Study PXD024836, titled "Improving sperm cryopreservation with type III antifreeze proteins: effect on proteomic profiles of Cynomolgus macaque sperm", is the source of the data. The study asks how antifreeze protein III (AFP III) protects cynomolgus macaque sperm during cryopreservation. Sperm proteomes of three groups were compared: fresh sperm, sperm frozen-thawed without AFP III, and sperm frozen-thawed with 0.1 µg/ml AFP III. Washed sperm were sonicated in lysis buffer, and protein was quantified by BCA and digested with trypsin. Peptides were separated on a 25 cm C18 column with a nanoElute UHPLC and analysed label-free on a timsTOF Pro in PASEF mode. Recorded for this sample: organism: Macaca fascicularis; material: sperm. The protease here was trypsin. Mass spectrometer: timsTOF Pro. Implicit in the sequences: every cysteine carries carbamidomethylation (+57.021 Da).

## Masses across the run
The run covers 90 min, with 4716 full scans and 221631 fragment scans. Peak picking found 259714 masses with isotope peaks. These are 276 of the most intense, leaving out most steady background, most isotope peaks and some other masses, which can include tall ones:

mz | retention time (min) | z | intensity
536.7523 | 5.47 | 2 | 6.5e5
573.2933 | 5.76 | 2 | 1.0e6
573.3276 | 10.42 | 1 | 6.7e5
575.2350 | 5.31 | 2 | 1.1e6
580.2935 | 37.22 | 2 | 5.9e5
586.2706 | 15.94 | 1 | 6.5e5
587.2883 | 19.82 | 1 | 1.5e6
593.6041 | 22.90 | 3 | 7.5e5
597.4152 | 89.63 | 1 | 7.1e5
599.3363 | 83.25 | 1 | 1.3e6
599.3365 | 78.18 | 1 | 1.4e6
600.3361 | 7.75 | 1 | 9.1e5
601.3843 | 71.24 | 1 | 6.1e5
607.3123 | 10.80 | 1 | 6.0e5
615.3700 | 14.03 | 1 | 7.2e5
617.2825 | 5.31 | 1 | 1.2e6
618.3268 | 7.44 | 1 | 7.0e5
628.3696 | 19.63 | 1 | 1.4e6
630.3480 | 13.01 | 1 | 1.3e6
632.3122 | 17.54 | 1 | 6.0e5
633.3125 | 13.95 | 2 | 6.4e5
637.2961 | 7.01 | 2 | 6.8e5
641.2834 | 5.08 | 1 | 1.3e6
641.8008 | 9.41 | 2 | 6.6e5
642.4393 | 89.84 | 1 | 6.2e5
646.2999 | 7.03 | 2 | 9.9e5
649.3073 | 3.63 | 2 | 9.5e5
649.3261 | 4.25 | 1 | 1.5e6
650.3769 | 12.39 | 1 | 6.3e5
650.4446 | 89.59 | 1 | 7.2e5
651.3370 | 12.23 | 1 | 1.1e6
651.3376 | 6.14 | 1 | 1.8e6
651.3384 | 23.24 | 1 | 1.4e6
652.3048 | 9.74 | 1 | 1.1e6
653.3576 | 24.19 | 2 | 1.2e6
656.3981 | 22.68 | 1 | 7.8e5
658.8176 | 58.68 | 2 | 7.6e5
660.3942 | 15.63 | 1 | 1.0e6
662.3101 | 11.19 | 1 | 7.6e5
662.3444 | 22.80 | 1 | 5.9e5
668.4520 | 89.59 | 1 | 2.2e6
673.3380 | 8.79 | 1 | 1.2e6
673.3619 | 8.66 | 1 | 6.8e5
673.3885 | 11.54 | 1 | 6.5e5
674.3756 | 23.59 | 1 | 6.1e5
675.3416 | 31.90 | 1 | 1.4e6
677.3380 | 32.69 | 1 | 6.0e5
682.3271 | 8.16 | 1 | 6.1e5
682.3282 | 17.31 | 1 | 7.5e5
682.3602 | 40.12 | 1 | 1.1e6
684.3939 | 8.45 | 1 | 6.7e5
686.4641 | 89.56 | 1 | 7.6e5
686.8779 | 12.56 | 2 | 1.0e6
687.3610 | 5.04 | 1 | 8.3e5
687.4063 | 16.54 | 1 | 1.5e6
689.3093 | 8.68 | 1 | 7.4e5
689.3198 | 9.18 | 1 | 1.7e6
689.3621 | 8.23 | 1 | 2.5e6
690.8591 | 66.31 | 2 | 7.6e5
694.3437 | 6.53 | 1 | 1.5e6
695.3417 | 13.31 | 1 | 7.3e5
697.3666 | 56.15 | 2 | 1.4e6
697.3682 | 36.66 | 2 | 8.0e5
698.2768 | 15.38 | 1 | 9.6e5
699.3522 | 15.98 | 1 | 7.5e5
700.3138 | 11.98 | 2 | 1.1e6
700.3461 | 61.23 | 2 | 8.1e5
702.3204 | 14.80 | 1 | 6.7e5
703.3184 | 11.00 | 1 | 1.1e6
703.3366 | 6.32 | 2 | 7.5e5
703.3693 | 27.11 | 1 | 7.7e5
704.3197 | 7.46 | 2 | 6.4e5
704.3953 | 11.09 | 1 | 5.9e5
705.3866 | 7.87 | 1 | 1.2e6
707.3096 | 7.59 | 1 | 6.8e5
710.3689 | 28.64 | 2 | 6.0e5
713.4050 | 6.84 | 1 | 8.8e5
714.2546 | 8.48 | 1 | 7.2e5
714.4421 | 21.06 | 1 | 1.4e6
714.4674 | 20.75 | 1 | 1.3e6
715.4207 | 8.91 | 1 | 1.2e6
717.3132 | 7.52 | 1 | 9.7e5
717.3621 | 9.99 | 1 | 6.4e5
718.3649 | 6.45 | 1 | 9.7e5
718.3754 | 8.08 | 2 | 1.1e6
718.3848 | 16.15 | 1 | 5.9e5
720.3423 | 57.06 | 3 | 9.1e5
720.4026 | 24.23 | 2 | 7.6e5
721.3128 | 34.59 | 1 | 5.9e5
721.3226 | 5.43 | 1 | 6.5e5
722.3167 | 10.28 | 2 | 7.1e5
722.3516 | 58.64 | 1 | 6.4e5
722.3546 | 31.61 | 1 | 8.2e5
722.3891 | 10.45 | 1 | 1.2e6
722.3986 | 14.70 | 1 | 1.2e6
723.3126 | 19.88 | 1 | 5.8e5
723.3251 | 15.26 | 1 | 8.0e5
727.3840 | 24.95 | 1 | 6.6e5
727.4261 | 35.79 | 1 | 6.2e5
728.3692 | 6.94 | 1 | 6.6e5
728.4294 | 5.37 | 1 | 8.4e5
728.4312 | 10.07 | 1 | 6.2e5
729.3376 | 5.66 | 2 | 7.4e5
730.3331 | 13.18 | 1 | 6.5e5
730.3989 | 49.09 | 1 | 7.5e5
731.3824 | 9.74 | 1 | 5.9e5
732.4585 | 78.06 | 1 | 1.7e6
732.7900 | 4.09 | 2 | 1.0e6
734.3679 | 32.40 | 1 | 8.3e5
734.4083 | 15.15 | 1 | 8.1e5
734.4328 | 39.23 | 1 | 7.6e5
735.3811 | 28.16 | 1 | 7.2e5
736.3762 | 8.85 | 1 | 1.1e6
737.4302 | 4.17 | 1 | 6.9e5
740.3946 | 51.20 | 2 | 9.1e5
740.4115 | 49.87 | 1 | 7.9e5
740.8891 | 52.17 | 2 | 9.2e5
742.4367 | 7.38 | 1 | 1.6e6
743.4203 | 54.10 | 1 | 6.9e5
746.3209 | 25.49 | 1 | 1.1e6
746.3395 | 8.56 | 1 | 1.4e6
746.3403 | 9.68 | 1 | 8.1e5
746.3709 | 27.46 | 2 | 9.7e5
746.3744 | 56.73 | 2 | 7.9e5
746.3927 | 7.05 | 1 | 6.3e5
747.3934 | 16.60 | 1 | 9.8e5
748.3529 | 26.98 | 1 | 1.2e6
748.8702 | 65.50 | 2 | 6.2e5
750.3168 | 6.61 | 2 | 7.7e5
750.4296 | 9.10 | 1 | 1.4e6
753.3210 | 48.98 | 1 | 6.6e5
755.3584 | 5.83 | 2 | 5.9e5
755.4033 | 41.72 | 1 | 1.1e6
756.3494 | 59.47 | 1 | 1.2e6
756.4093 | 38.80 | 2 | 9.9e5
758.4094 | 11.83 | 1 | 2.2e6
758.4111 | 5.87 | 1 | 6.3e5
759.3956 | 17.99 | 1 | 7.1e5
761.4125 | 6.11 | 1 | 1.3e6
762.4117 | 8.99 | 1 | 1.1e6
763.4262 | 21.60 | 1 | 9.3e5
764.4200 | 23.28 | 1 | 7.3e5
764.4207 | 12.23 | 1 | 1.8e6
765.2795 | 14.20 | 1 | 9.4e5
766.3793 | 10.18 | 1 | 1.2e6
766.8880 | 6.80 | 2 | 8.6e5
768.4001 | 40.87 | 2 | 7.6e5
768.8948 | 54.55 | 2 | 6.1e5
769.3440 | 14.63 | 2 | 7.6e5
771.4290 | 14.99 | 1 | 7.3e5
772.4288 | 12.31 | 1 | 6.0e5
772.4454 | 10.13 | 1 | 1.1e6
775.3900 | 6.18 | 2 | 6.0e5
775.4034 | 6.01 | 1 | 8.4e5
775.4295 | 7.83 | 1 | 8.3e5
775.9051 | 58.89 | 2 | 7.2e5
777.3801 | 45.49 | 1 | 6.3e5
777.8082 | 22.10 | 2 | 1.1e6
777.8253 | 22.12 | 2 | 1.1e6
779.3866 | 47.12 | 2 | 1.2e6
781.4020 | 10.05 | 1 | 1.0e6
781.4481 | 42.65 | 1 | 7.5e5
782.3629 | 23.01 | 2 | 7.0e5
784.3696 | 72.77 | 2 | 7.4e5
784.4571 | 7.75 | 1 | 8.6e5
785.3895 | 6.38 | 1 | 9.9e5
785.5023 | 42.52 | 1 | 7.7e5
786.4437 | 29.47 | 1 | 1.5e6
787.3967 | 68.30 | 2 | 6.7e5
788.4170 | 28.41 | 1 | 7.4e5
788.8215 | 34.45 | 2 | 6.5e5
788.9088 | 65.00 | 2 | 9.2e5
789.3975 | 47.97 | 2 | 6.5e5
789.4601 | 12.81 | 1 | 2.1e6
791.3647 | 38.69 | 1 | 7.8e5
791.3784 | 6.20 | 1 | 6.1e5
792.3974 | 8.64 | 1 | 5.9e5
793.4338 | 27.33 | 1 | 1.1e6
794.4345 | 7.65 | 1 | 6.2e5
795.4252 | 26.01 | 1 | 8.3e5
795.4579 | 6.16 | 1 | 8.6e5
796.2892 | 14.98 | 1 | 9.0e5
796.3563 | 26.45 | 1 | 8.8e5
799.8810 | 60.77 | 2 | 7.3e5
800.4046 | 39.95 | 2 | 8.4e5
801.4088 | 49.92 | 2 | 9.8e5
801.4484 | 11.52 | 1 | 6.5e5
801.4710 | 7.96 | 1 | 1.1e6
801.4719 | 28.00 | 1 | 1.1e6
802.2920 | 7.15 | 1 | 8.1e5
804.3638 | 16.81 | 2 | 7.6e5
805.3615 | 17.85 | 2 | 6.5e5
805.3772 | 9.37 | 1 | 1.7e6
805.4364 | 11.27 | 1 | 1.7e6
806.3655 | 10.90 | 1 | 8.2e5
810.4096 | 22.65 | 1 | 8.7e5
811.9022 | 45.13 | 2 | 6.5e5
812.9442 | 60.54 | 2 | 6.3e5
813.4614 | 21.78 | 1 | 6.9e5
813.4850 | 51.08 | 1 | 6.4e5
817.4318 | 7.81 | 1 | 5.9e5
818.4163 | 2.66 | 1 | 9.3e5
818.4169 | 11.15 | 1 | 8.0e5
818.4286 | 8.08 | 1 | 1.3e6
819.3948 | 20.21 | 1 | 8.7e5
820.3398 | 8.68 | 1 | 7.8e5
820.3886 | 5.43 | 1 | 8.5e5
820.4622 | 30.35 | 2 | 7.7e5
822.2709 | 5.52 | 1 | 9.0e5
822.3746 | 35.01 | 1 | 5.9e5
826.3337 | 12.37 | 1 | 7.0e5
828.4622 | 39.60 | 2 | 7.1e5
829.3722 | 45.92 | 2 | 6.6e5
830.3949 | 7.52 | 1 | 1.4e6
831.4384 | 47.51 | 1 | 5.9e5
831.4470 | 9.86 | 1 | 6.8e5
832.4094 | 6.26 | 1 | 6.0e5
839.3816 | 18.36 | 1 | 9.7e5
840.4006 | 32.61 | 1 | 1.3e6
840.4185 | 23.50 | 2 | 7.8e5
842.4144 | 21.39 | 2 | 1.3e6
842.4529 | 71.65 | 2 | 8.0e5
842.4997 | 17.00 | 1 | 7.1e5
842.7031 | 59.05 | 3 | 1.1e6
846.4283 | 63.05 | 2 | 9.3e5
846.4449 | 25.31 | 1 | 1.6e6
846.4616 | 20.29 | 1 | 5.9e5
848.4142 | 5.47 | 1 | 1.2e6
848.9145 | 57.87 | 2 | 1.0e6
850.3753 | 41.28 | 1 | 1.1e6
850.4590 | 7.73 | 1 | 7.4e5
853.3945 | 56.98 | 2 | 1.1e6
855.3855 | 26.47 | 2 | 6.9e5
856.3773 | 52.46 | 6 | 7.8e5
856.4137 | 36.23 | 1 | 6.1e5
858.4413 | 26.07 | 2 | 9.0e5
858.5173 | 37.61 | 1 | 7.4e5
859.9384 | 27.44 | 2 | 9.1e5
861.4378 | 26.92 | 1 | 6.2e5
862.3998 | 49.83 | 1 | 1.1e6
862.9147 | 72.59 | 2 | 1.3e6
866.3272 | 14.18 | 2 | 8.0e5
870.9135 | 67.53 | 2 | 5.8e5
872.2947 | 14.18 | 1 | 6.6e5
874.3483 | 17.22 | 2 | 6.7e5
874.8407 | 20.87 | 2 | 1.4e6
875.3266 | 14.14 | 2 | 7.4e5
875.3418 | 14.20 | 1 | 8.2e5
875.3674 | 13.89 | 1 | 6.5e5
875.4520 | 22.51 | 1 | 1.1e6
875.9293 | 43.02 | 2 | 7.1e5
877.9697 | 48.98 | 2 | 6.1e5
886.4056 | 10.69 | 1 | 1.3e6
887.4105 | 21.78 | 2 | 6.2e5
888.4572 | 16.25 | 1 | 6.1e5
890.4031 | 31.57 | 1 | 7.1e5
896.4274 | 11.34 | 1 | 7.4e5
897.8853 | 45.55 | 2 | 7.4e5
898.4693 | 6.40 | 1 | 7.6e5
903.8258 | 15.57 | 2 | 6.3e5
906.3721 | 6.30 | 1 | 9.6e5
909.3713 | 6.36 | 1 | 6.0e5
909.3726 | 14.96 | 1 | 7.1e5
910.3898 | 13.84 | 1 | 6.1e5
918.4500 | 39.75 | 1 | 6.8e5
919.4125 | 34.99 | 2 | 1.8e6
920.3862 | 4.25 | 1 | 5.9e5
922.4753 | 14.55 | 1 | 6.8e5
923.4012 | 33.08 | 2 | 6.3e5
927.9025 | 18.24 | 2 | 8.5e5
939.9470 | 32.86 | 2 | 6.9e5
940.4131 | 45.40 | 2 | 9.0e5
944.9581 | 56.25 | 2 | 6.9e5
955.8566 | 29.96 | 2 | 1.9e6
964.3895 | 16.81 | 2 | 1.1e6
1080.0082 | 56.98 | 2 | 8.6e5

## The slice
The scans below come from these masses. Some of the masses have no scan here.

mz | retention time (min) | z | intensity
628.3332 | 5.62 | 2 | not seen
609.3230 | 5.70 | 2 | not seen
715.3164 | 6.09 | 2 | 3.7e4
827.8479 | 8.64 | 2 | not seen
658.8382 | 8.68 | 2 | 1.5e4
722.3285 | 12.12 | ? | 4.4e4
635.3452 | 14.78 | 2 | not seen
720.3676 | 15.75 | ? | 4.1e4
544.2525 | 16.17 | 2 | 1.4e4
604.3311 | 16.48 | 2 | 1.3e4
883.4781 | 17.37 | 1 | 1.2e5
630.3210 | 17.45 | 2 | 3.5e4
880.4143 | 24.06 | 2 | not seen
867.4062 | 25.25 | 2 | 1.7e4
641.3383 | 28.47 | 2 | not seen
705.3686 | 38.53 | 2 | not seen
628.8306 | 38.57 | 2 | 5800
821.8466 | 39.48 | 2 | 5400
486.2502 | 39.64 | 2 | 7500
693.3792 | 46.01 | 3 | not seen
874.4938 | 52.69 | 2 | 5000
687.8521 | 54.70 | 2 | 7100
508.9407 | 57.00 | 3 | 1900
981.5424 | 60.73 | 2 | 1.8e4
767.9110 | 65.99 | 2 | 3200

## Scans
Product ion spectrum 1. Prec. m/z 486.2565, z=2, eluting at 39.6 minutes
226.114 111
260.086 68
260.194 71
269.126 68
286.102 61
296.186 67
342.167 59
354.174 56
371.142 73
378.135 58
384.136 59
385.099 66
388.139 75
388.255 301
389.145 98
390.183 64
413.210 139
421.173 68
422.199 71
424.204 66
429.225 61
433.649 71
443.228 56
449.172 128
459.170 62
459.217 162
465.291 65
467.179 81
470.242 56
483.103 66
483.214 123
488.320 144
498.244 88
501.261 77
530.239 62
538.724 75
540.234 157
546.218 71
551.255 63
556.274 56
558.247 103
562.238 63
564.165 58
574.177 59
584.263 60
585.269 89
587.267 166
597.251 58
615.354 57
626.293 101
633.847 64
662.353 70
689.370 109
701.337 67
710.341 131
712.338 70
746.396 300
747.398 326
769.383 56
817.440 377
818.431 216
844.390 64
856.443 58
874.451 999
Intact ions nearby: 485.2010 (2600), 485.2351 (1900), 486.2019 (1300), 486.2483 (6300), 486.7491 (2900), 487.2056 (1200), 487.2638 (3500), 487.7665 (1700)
Proposed sequence: PGAGSDVAGIK, probability 99%
Assigned peaks:
874.45,y10
817.44,y9
388.26,y4
746.40,y8
226.11,b3
689.37,y7
467.18,b6-H2O
260.19,y2
712.34,b9
260.09,internal GSD
429.23,y10-NH3++
584.26,b7
856.44,y10-H2O

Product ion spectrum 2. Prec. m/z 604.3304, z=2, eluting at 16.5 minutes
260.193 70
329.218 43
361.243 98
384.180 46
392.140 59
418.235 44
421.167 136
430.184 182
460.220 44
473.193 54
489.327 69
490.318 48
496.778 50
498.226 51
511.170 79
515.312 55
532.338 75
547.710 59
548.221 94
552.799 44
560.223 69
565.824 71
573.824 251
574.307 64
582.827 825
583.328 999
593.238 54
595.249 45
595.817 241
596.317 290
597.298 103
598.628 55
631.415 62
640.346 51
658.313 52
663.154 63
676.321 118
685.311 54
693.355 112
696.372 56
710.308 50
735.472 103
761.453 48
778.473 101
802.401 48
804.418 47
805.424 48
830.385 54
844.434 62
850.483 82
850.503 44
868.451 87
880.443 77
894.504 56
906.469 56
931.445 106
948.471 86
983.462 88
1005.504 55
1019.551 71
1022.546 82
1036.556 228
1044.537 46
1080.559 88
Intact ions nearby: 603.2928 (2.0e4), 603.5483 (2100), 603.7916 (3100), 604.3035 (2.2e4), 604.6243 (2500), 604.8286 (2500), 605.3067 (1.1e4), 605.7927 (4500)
Proposed sequence: KGEDFVK[Carbamyl]TLK, probability 80%; alternatively K[Carbamyl]GEDFVKTLK, probability 10%
These differ only in where the modification sits.
Assigned peaks (top candidate):
596.32,p-NH3++ iso1
595.82,p-NH3++
430.18,b4
676.32,b6
931.45,b8-NH3
778.47,y6
361.24,y3
948.47,b8
1022.55,y8
532.34,y4
260.19,y2
560.22,b5-NH3
631.42,y5
515.31,y4-NH3
1005.50,y8-NH3
830.39,b7-NH3
658.31,b6-H2O
761.45,y6-NH3
1044.54,b9-NH3

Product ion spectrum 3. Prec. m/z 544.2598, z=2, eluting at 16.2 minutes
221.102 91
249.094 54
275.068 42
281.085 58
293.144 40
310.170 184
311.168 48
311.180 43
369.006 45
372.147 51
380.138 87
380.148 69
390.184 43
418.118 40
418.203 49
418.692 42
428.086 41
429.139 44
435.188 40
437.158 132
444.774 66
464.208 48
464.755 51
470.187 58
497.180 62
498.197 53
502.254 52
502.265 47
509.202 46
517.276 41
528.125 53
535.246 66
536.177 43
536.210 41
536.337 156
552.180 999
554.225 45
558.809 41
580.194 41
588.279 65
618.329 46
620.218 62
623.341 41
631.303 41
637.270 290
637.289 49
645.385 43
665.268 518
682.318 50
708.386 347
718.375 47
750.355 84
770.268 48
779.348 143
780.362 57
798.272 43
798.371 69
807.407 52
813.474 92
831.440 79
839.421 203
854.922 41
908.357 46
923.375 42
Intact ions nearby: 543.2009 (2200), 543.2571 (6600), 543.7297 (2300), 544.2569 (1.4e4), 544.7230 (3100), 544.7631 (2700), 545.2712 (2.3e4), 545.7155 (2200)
Proposed sequence: [Glu->pyro-Glu]-EHMGDILYK, probability 70%
Assigned peaks:
552.18,b5
665.27,b6
708.39,y6
637.27,a6
839.42,y7
310.17,y2
536.34,y4
437.16,b4
221.10,a2
380.14,b3
535.25,p-H2O++
249.09,b2
293.14,y2-NH3

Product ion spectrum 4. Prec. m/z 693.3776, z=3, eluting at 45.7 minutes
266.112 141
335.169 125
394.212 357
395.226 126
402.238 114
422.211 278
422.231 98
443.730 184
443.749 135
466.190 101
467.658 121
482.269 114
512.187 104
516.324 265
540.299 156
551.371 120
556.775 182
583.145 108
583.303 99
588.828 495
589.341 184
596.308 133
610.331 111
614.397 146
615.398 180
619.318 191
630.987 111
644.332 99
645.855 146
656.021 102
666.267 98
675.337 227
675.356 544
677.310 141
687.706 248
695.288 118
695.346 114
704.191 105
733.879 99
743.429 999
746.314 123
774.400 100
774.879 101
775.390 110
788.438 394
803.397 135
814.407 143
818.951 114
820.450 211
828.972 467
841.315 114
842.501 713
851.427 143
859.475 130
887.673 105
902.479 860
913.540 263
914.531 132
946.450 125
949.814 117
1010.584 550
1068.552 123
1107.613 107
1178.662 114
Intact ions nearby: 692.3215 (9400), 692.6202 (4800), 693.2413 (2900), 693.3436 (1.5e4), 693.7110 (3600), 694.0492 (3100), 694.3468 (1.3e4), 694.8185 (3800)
Proposed sequence: IGNHPGVLNPS[Dehydrated]PAVEVLQVR, probability 90%
Assigned peaks:
743.43,y6
902.48,b9
842.50,y7
1010.58,y9
675.36,b7
588.83,y11++
828.97,y16++
788.44,b8
422.21,b4
913.54,y8
687.71,p-NH3+++
820.45,y16-NH3++
614.40,y5
645.86,y12++
335.17,internal PS[Dehydrated]PA
1068.55,b11
402.24,y3
583.30,b12++

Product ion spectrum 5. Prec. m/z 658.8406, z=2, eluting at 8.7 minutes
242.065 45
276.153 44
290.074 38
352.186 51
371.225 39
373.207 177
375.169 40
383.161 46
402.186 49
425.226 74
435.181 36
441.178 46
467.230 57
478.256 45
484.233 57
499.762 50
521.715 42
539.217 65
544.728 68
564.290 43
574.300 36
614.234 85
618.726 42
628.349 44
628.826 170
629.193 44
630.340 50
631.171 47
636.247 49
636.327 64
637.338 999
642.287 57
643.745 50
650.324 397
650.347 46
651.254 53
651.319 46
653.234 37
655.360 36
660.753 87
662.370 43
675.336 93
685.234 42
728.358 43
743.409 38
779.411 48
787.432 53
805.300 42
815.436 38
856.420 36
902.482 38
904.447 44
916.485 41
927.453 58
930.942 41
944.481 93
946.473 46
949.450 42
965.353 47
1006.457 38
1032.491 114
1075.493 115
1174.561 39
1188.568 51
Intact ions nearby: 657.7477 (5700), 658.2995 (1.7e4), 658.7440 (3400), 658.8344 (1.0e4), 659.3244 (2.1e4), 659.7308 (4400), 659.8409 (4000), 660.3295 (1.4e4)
Proposed sequence: KLECLK[Carbamyl]EPEK, probability 80%
Assigned peaks:
650.32,p-NH3++
373.21,y3
1075.49,y8
944.48,b7
927.45,b7-NH3
484.23,y4-H2O
1188.57,y9
946.47,y7
276.15,y2
916.49,a7
371.23,b3
815.44,b6

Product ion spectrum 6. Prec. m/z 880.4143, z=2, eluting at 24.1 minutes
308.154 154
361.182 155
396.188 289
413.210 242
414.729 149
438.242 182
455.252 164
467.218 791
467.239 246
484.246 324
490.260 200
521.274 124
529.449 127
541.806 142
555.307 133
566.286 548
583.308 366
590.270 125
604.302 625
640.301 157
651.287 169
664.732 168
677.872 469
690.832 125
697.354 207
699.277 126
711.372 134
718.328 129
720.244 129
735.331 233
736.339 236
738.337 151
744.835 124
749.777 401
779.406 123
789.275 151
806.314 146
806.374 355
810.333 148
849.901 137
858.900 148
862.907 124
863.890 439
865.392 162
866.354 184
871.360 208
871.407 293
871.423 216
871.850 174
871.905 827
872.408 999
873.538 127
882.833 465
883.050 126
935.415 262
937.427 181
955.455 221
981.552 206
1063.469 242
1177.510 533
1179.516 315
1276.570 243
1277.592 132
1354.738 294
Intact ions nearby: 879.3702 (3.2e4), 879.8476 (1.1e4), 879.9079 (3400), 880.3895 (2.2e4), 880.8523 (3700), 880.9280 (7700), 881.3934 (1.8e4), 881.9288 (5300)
Proposed sequence: QGINAVNQEAMNNTQK, probability 99%
Assigned peaks:
872.41,p-NH3++ iso1
871.91,p-NH3++
467.22,b5-NH3
604.30,y5
566.29,b6-NH3
1177.51,y10
583.31,b6
806.37,y7
484.25,b5
871.41,p-H2O++
396.19,b4-NH3
935.42,y8
1276.57,y11
413.21,b4
1063.47,y9
735.33,y6
697.35,b7
490.26,y4
937.43,b9-NH3

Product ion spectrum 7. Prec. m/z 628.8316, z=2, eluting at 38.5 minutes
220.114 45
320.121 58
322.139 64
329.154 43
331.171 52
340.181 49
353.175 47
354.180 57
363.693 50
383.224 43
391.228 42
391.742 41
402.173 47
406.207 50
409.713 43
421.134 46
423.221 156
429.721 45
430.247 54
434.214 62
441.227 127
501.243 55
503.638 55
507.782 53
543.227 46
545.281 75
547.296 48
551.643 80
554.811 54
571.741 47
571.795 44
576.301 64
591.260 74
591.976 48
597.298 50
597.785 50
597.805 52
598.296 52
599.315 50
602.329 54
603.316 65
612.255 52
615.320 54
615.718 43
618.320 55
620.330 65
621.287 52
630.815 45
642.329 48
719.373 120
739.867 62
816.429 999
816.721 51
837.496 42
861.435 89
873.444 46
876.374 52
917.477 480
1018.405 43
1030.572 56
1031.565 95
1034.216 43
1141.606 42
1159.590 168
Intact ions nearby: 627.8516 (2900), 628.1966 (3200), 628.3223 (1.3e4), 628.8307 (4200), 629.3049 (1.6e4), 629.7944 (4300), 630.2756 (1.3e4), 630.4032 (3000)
Proposed sequence: PELTPTAIMAGR, probability 99%
Assigned peaks:
816.43,y8
917.48,y9
1159.59,y11
423.22,b4-H2O
441.23,b4
719.37,y7
434.21,y4
1030.57,y10
340.18,b3
547.30,y5
571.80,y11-NH3++
383.22,internal PTAI
1141.61,y11-H2O

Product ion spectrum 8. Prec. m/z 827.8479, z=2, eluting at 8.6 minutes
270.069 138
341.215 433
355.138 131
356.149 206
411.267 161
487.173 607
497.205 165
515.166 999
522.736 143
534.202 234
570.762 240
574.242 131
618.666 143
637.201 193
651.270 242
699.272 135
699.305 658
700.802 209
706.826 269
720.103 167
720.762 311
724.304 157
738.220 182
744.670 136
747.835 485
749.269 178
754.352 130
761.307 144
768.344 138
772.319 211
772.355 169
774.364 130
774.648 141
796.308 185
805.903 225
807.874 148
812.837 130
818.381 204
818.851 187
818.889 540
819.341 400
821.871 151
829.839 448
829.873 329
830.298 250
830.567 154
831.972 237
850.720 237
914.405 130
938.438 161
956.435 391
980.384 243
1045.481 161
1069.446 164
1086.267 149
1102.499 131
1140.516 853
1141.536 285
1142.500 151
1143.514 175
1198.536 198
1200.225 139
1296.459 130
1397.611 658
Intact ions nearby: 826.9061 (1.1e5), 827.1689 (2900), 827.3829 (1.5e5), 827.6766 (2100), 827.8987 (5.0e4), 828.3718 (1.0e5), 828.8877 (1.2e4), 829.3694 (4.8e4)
Proposed sequence: CPPCPSPSPSSCPPK, probability 99%
Assigned peaks:
515.17,b4
1140.52,y11
699.31,y13++
1397.61,y13
487.17,a4
747.84,y14++
341.22,y3
819.34,p-NH3++
956.44,y9
980.38,b9
570.76,y11++
818.85,p-H2O++
796.31,b7
772.36,y7
938.44,y9-H2O
355.14,b3
754.35,y7-H2O
1296.46,b12-H2O

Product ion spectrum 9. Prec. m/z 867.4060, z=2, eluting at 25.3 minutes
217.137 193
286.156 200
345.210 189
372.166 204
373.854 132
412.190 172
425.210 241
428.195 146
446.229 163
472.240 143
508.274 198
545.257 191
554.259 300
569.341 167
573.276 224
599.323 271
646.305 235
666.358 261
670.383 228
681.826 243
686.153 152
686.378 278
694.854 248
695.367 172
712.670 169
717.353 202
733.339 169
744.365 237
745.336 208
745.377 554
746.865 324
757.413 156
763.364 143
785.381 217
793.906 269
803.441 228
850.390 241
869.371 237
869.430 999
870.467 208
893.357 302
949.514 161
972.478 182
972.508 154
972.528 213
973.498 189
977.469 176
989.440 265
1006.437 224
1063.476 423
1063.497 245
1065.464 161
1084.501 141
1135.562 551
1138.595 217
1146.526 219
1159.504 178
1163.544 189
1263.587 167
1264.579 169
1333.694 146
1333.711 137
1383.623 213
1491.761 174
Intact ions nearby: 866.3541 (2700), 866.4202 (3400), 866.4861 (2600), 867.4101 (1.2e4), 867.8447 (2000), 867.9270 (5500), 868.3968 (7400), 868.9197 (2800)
Proposed sequence: ANWVTVGICSSSSTHK, probability 90%
Assigned peaks:
1063.48,y10
893.36,y8
554.26,b5-H2O
989.44,y9-NH3
681.83,y13++
646.31,y6
573.28,y11-NH3++
1006.44,y9
372.17,b3
733.34,y7
1264.58,y12 iso1
1263.59,y12
472.24,y4

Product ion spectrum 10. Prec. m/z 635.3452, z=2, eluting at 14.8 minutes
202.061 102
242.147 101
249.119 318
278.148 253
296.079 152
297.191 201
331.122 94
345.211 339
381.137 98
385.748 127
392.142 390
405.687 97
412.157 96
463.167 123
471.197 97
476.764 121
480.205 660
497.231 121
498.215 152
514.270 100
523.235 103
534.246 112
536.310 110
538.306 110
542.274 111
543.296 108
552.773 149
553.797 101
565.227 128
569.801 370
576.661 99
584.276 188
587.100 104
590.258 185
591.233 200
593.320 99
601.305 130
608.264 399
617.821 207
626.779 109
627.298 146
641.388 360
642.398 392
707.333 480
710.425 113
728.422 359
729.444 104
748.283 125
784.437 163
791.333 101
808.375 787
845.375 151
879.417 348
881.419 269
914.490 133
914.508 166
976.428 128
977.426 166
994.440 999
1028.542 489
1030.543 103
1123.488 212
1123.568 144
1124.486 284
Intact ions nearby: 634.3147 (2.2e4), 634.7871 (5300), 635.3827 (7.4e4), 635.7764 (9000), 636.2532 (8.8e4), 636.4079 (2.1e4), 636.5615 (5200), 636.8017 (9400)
Proposed sequence: LQNWSPAKPTK, probability 99%
Assigned peaks:
1028.54,y9
569.80,y10-H2O++
641.39,y6
728.42,y7
345.21,y3
914.51,y8
1123.57,b10
710.43,y7-H2O
542.27,b4
242.15,b2
514.27,a4

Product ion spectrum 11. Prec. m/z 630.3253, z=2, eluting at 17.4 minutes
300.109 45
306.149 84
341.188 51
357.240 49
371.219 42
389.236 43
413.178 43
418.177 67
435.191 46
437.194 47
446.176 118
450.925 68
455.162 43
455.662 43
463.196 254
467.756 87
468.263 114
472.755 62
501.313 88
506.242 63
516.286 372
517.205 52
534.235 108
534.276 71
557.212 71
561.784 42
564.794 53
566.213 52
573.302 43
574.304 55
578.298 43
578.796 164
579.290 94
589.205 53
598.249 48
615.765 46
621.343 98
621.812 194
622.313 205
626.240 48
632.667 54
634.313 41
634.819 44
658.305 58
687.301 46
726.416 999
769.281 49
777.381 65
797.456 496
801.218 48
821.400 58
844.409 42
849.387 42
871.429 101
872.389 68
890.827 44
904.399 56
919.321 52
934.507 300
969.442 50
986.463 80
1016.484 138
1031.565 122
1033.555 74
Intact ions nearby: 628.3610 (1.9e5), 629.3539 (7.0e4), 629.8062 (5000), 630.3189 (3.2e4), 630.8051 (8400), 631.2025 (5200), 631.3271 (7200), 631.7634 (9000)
Proposed sequence: NNPHAPQNIVR, probability 99%
Assigned peaks:
726.42,y6
797.46,y7
516.29,y9++
934.51,y8
463.20,b4
622.31,p-NH3++ iso1
621.81,p-NH3++
1031.57,y9
446.18,b4-NH3
534.24,b5
501.31,y4
467.76,y8++
986.46,b9
534.28,b10-H2O++
506.24,a5
564.79,y10-NH3++
517.21,b5-NH3
969.44,b9-NH3
437.19,b8++
573.30,y10++

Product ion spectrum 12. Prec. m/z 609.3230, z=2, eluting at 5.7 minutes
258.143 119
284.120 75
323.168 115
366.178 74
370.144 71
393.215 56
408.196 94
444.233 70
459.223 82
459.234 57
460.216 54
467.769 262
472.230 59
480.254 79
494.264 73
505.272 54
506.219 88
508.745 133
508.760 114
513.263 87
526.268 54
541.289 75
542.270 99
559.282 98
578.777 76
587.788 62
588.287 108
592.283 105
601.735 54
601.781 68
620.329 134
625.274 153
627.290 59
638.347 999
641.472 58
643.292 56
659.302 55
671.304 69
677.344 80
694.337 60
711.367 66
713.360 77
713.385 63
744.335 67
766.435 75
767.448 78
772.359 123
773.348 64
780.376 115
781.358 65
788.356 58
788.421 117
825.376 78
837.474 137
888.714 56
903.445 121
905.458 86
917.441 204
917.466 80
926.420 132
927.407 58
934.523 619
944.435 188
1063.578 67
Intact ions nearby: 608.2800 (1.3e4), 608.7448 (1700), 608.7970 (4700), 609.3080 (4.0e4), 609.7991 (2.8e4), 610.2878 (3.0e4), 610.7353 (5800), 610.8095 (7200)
Proposed sequence: GPEPAKPPEPAK, probability 99%
Assigned peaks:
638.35,y6
934.52,y9
467.77,y9++
837.47,y8
620.33,y6-H2O
903.45,b9
541.29,y5
284.12,b3
766.44,y7
1063.58,y10

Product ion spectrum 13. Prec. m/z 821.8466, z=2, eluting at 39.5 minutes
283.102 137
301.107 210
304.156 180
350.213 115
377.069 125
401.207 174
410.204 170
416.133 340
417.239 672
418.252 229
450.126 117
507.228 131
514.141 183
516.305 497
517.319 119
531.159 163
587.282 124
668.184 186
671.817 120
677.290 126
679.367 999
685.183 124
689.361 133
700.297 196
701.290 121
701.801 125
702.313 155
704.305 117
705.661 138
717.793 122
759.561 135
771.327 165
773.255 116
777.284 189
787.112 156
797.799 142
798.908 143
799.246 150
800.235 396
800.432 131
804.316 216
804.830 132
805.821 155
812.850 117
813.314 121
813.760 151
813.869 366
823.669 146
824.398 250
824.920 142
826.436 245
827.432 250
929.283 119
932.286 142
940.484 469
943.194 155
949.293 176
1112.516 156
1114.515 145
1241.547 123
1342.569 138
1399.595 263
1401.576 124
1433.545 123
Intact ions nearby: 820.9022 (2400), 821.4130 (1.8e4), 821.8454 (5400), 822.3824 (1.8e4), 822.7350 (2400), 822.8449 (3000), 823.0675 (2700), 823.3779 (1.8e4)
Proposed sequence: DQGDDGDNFYVIER, probability 99%
Assigned peaks:
679.37,y5
417.24,y3
516.31,y4
940.48,y7
416.13,b4
1399.60,y12
827.43,y6 iso1
826.44,y6
301.11,b3
700.30,y12++
304.16,y2
410.20,internal FYV
531.16,b5
1112.52,y9
799.25,b8-H2O
1342.57,y11
283.10,b3-H2O

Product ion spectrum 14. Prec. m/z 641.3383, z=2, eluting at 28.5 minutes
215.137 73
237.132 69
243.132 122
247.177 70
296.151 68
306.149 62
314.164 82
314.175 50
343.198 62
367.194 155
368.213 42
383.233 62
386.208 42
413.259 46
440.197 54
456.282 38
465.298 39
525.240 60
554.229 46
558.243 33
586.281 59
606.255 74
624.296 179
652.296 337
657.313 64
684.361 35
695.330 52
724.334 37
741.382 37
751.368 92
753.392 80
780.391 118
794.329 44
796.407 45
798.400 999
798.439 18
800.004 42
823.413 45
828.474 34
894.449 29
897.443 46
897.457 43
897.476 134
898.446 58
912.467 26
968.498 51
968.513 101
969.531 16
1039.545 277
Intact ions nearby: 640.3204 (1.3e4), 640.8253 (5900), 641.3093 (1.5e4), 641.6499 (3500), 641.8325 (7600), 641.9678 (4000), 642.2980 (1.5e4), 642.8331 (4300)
Proposed sequence: ELAAVGGSDVHVK, probability 99%
Assigned peaks:
798.40,y8
1039.55,y11
367.19,b4-H2O
897.48,y9
243.13,b2
780.39,y8-H2O
968.51,y10
215.14,a2
237.13,internal VH
383.23,y3
314.18,b3
741.38,y7
684.36,y6

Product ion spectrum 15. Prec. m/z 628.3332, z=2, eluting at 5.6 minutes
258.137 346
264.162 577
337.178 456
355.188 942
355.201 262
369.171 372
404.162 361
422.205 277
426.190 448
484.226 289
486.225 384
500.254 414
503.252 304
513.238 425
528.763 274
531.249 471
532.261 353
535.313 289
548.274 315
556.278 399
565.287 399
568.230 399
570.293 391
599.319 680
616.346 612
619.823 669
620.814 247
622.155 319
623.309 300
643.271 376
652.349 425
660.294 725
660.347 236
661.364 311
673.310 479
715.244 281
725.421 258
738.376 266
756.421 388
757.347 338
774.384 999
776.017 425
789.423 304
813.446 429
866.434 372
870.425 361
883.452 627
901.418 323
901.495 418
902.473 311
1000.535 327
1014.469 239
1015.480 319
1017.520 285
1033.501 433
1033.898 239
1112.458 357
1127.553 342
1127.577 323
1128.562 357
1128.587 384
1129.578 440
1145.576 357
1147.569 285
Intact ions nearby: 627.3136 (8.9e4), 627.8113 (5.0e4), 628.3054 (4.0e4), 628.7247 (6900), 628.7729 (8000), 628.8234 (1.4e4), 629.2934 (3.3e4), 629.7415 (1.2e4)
Proposed sequence: unidentified

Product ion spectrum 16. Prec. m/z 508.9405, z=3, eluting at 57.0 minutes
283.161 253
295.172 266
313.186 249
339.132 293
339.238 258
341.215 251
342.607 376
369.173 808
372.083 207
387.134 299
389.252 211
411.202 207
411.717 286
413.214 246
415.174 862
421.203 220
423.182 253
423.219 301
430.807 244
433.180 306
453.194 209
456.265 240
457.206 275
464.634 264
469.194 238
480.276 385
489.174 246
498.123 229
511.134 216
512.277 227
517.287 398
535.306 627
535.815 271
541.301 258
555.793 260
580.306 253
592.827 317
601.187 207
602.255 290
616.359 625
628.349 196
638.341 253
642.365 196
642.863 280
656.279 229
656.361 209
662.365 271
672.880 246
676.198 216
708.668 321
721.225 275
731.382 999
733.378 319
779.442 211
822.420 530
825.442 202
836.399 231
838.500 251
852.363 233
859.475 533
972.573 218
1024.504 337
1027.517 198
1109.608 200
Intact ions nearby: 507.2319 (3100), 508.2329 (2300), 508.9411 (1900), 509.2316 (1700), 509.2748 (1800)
Proposed sequence: SPGVDPLKDVEALGK, probability 99%
Assigned peaks:
731.38,y7
535.31,y10++
616.36,y6
859.48,y8
517.29,y5
592.83,y11++
642.86,y12++ iso1
662.37,y13-NH3++
972.57,y9
642.37,y12++

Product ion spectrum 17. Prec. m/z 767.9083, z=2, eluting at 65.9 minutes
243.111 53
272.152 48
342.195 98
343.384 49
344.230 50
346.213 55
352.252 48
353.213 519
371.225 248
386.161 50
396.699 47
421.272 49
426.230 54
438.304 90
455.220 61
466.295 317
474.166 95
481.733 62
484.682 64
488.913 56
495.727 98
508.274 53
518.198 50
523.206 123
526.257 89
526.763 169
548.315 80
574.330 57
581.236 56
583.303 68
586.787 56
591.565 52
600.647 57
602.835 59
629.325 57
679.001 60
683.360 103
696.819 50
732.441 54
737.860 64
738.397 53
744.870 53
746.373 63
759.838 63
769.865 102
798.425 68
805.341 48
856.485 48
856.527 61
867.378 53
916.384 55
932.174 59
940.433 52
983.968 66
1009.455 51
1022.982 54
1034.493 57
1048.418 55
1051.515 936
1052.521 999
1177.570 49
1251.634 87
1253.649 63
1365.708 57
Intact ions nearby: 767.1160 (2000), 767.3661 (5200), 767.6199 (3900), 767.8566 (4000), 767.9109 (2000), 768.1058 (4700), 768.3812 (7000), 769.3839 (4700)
Proposed sequence: no reliable match

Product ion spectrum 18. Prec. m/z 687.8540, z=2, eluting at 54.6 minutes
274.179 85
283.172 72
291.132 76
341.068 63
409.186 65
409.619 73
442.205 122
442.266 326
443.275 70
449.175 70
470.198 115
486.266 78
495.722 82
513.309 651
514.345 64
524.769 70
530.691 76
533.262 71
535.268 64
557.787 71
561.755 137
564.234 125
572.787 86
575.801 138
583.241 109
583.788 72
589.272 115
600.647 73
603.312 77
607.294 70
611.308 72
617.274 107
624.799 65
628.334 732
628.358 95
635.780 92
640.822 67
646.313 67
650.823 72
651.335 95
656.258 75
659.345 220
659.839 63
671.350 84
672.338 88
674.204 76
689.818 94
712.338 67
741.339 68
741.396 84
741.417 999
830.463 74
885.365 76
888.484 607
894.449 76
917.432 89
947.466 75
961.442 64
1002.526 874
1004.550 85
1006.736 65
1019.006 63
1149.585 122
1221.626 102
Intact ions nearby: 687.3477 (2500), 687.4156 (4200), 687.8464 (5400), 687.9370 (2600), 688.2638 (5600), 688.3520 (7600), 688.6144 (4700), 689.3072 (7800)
Proposed sequence: GPAFNFLDAPAVR, probability 99%
Assigned peaks:
741.42,y7
1002.53,y9
628.33,y6
513.31,y5
888.48,y8
659.35,y12++
1149.59,y10
470.20,b5-NH3
611.31,y6-NH3

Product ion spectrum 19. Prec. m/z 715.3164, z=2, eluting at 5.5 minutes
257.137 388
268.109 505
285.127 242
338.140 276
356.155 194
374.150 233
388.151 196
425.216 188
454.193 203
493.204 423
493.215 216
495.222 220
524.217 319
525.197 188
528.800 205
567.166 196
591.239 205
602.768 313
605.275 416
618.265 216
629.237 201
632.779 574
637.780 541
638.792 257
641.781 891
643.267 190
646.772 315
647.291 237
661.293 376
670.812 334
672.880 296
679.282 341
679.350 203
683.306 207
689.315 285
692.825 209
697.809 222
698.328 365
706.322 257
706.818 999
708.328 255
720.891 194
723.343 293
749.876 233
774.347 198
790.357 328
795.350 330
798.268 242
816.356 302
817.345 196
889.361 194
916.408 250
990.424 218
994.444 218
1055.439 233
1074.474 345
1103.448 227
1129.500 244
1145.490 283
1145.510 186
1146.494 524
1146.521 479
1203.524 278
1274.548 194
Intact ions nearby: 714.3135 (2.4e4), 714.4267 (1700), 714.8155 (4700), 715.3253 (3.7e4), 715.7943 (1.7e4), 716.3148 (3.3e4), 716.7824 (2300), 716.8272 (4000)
Proposed sequence: FHTEVHWHEAH, probability 99%
Assigned peaks:
706.82,p-NH3++
641.78,y10++
632.78,y10-H2O++
637.78,b10++
257.14,a2
661.29,y5-H2O
1074.47,b8
679.28,y5
524.22,internal WHEA
816.36,y6
1203.52,b9
338.14,y3-H2O
706.32,p-H2O++
285.13,b2
493.22,y4
356.16,y3
1274.55,b10
1145.51,y9

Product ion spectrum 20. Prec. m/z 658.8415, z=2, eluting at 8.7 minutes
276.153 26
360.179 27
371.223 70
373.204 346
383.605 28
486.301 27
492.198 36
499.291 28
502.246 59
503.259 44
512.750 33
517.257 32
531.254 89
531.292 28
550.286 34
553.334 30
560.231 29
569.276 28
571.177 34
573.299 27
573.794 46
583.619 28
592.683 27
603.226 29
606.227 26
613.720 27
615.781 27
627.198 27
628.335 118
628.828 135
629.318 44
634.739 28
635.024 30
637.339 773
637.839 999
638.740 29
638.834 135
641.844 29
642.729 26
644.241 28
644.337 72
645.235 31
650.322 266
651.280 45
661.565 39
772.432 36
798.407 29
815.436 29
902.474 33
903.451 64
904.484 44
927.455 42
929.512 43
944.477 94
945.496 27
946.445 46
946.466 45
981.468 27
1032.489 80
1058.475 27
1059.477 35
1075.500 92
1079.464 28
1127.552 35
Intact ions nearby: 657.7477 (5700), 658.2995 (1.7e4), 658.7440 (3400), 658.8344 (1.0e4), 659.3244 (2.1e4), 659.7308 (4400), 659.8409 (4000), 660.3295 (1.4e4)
Proposed sequence: KLECLK[Carbamyl]EPEK, probability 90%
Assigned peaks:
373.20,y3
650.32,p-NH3++
944.48,b7
1075.50,y8
531.25,b4
644.34,b5
371.22,b3
502.25,y4
503.26,a4
927.46,b7-NH3
1059.48,y8-NH3 iso1
512.75,b8-NH3++
798.41,b6-NH3
815.44,b6
1058.48,y8-NH3
276.15,y2

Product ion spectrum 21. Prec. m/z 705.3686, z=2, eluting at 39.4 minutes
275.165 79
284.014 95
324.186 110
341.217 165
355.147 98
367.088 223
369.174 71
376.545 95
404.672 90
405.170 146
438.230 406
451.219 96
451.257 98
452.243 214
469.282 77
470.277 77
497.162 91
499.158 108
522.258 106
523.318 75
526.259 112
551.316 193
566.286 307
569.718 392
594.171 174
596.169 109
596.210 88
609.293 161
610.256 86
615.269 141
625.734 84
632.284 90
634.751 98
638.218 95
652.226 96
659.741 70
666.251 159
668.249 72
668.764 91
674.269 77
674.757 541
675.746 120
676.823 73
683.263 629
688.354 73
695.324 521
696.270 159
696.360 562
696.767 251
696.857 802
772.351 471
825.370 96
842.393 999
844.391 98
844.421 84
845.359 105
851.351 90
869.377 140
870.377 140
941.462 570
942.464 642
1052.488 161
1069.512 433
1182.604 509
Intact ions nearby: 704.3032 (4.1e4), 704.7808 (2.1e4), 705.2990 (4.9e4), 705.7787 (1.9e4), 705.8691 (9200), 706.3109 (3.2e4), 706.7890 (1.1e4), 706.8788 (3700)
Proposed sequence: QVLQVFEQYQK, probability 99%
Assigned peaks:
842.39,y6
696.86,p-NH3++
942.46,y7 iso1
941.46,y7
696.36,p-H2O++
695.32,y5
1182.60,y9
1069.51,y8
438.23,y3
566.29,y4
452.24,b4-NH3
551.32,b5-NH3
341.22,b3
1052.49,y8-NH3
405.17,internal FEQ
526.26,y8-H2O++
324.19,b3-NH3
451.26,b4-H2O
825.37,y6-NH3
275.17,y2

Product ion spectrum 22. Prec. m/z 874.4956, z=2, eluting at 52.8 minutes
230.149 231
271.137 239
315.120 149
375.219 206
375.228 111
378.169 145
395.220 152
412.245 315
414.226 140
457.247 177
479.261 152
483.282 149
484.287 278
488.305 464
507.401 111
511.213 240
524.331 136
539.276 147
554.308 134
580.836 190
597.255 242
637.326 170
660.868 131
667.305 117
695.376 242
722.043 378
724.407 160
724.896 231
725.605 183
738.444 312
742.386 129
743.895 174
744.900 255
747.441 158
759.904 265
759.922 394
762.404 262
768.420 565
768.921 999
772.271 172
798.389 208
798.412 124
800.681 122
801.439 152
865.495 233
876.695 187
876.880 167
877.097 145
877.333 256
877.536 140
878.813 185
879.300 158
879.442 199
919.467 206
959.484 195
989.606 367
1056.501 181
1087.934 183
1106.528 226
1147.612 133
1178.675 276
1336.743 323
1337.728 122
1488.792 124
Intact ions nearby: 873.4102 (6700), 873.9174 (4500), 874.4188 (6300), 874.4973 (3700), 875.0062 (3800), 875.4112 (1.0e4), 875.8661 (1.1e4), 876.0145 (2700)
Proposed sequence: VLAQASGNGVIHLLDLK, probability 99%
Assigned peaks:
768.92,y15++ iso1
768.42,y15++
488.31,y4
759.92,y15-NH3++
989.61,y9-H2O
1336.74,y13
412.25,b4
738.44,y6
1178.68,y11
744.90,b15++
271.14,internal AQA
865.50,p-H2O++
879.44,b10-H2O
580.84,y11-H2O++
724.41,y14-NH3++
395.22,b4-NH3
801.44,b16++
483.28,b5
1147.61,b12
798.41,b9
1488.79,b15
375.23,y3

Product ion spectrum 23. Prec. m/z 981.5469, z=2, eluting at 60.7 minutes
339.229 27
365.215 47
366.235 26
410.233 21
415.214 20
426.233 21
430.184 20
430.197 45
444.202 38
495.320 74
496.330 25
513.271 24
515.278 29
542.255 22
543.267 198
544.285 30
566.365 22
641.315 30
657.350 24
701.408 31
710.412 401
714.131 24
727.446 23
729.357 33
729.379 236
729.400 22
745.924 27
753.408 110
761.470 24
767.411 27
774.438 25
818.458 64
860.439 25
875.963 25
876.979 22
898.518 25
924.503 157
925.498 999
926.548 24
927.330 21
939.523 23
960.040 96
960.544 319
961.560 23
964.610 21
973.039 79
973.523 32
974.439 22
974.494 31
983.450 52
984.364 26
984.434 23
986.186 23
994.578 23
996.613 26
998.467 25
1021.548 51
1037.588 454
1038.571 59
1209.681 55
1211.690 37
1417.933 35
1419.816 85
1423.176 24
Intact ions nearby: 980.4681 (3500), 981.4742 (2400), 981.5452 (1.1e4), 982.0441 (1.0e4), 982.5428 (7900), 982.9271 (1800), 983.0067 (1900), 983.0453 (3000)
Proposed sequence: VLDSGAPIK[Carbamyl]IPVGPETLGR, probability 40%
Assigned peaks:
925.50,y9
1037.59,b10
710.41,y13++
729.38,y7
543.27,b6
924.50,b9
753.41,b8
1419.82,y13
495.32,internal PIK[Carbamyl]I
1038.57,y10
1209.68,y11
1021.55,y10-NH3
701.41,y13-H2O++
515.28,a6
745.92,y14++
774.44,y15++
415.21,b4

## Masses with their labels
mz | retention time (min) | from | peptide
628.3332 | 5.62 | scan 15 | unknown
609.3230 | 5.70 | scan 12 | GPEPAKPPEPAK
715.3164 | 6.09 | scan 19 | FHTEVHWHEAH
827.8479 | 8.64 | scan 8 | CPPCPSPSPSSCPPK
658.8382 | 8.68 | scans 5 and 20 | KLECLK[Carbamyl]EPEK
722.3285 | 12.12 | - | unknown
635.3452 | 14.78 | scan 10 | LQNWSPAKPTK
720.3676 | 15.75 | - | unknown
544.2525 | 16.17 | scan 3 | [Glu->pyro-Glu]-EHMGDILYK (uncertain)
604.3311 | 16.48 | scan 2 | KGEDFVK[Carbamyl]TLK (site uncertain)
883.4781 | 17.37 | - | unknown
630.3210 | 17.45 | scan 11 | NNPHAPQNIVR
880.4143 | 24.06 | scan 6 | QGINAVNQEAMNNTQK
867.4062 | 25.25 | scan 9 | ANWVTVGICSSSSTHK
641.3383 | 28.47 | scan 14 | ELAAVGGSDVHVK
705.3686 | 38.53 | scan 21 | QVLQVFEQYQK
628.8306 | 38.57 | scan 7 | PELTPTAIMAGR
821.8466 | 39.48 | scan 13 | DQGDDGDNFYVIER
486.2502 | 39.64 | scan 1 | PGAGSDVAGIK
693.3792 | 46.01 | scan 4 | IGNHPGVLNPS[Dehydrated]PAVEVLQVR
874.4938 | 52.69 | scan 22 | VLAQASGNGVIHLLDLK
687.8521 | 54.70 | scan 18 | GPAFNFLDAPAVR
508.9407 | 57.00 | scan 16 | SPGVDPLKDVEALGK
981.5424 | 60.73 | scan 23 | VLDSGAPIK[Carbamyl]IPVGPETLGR (only a guess)
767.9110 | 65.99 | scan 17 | unknown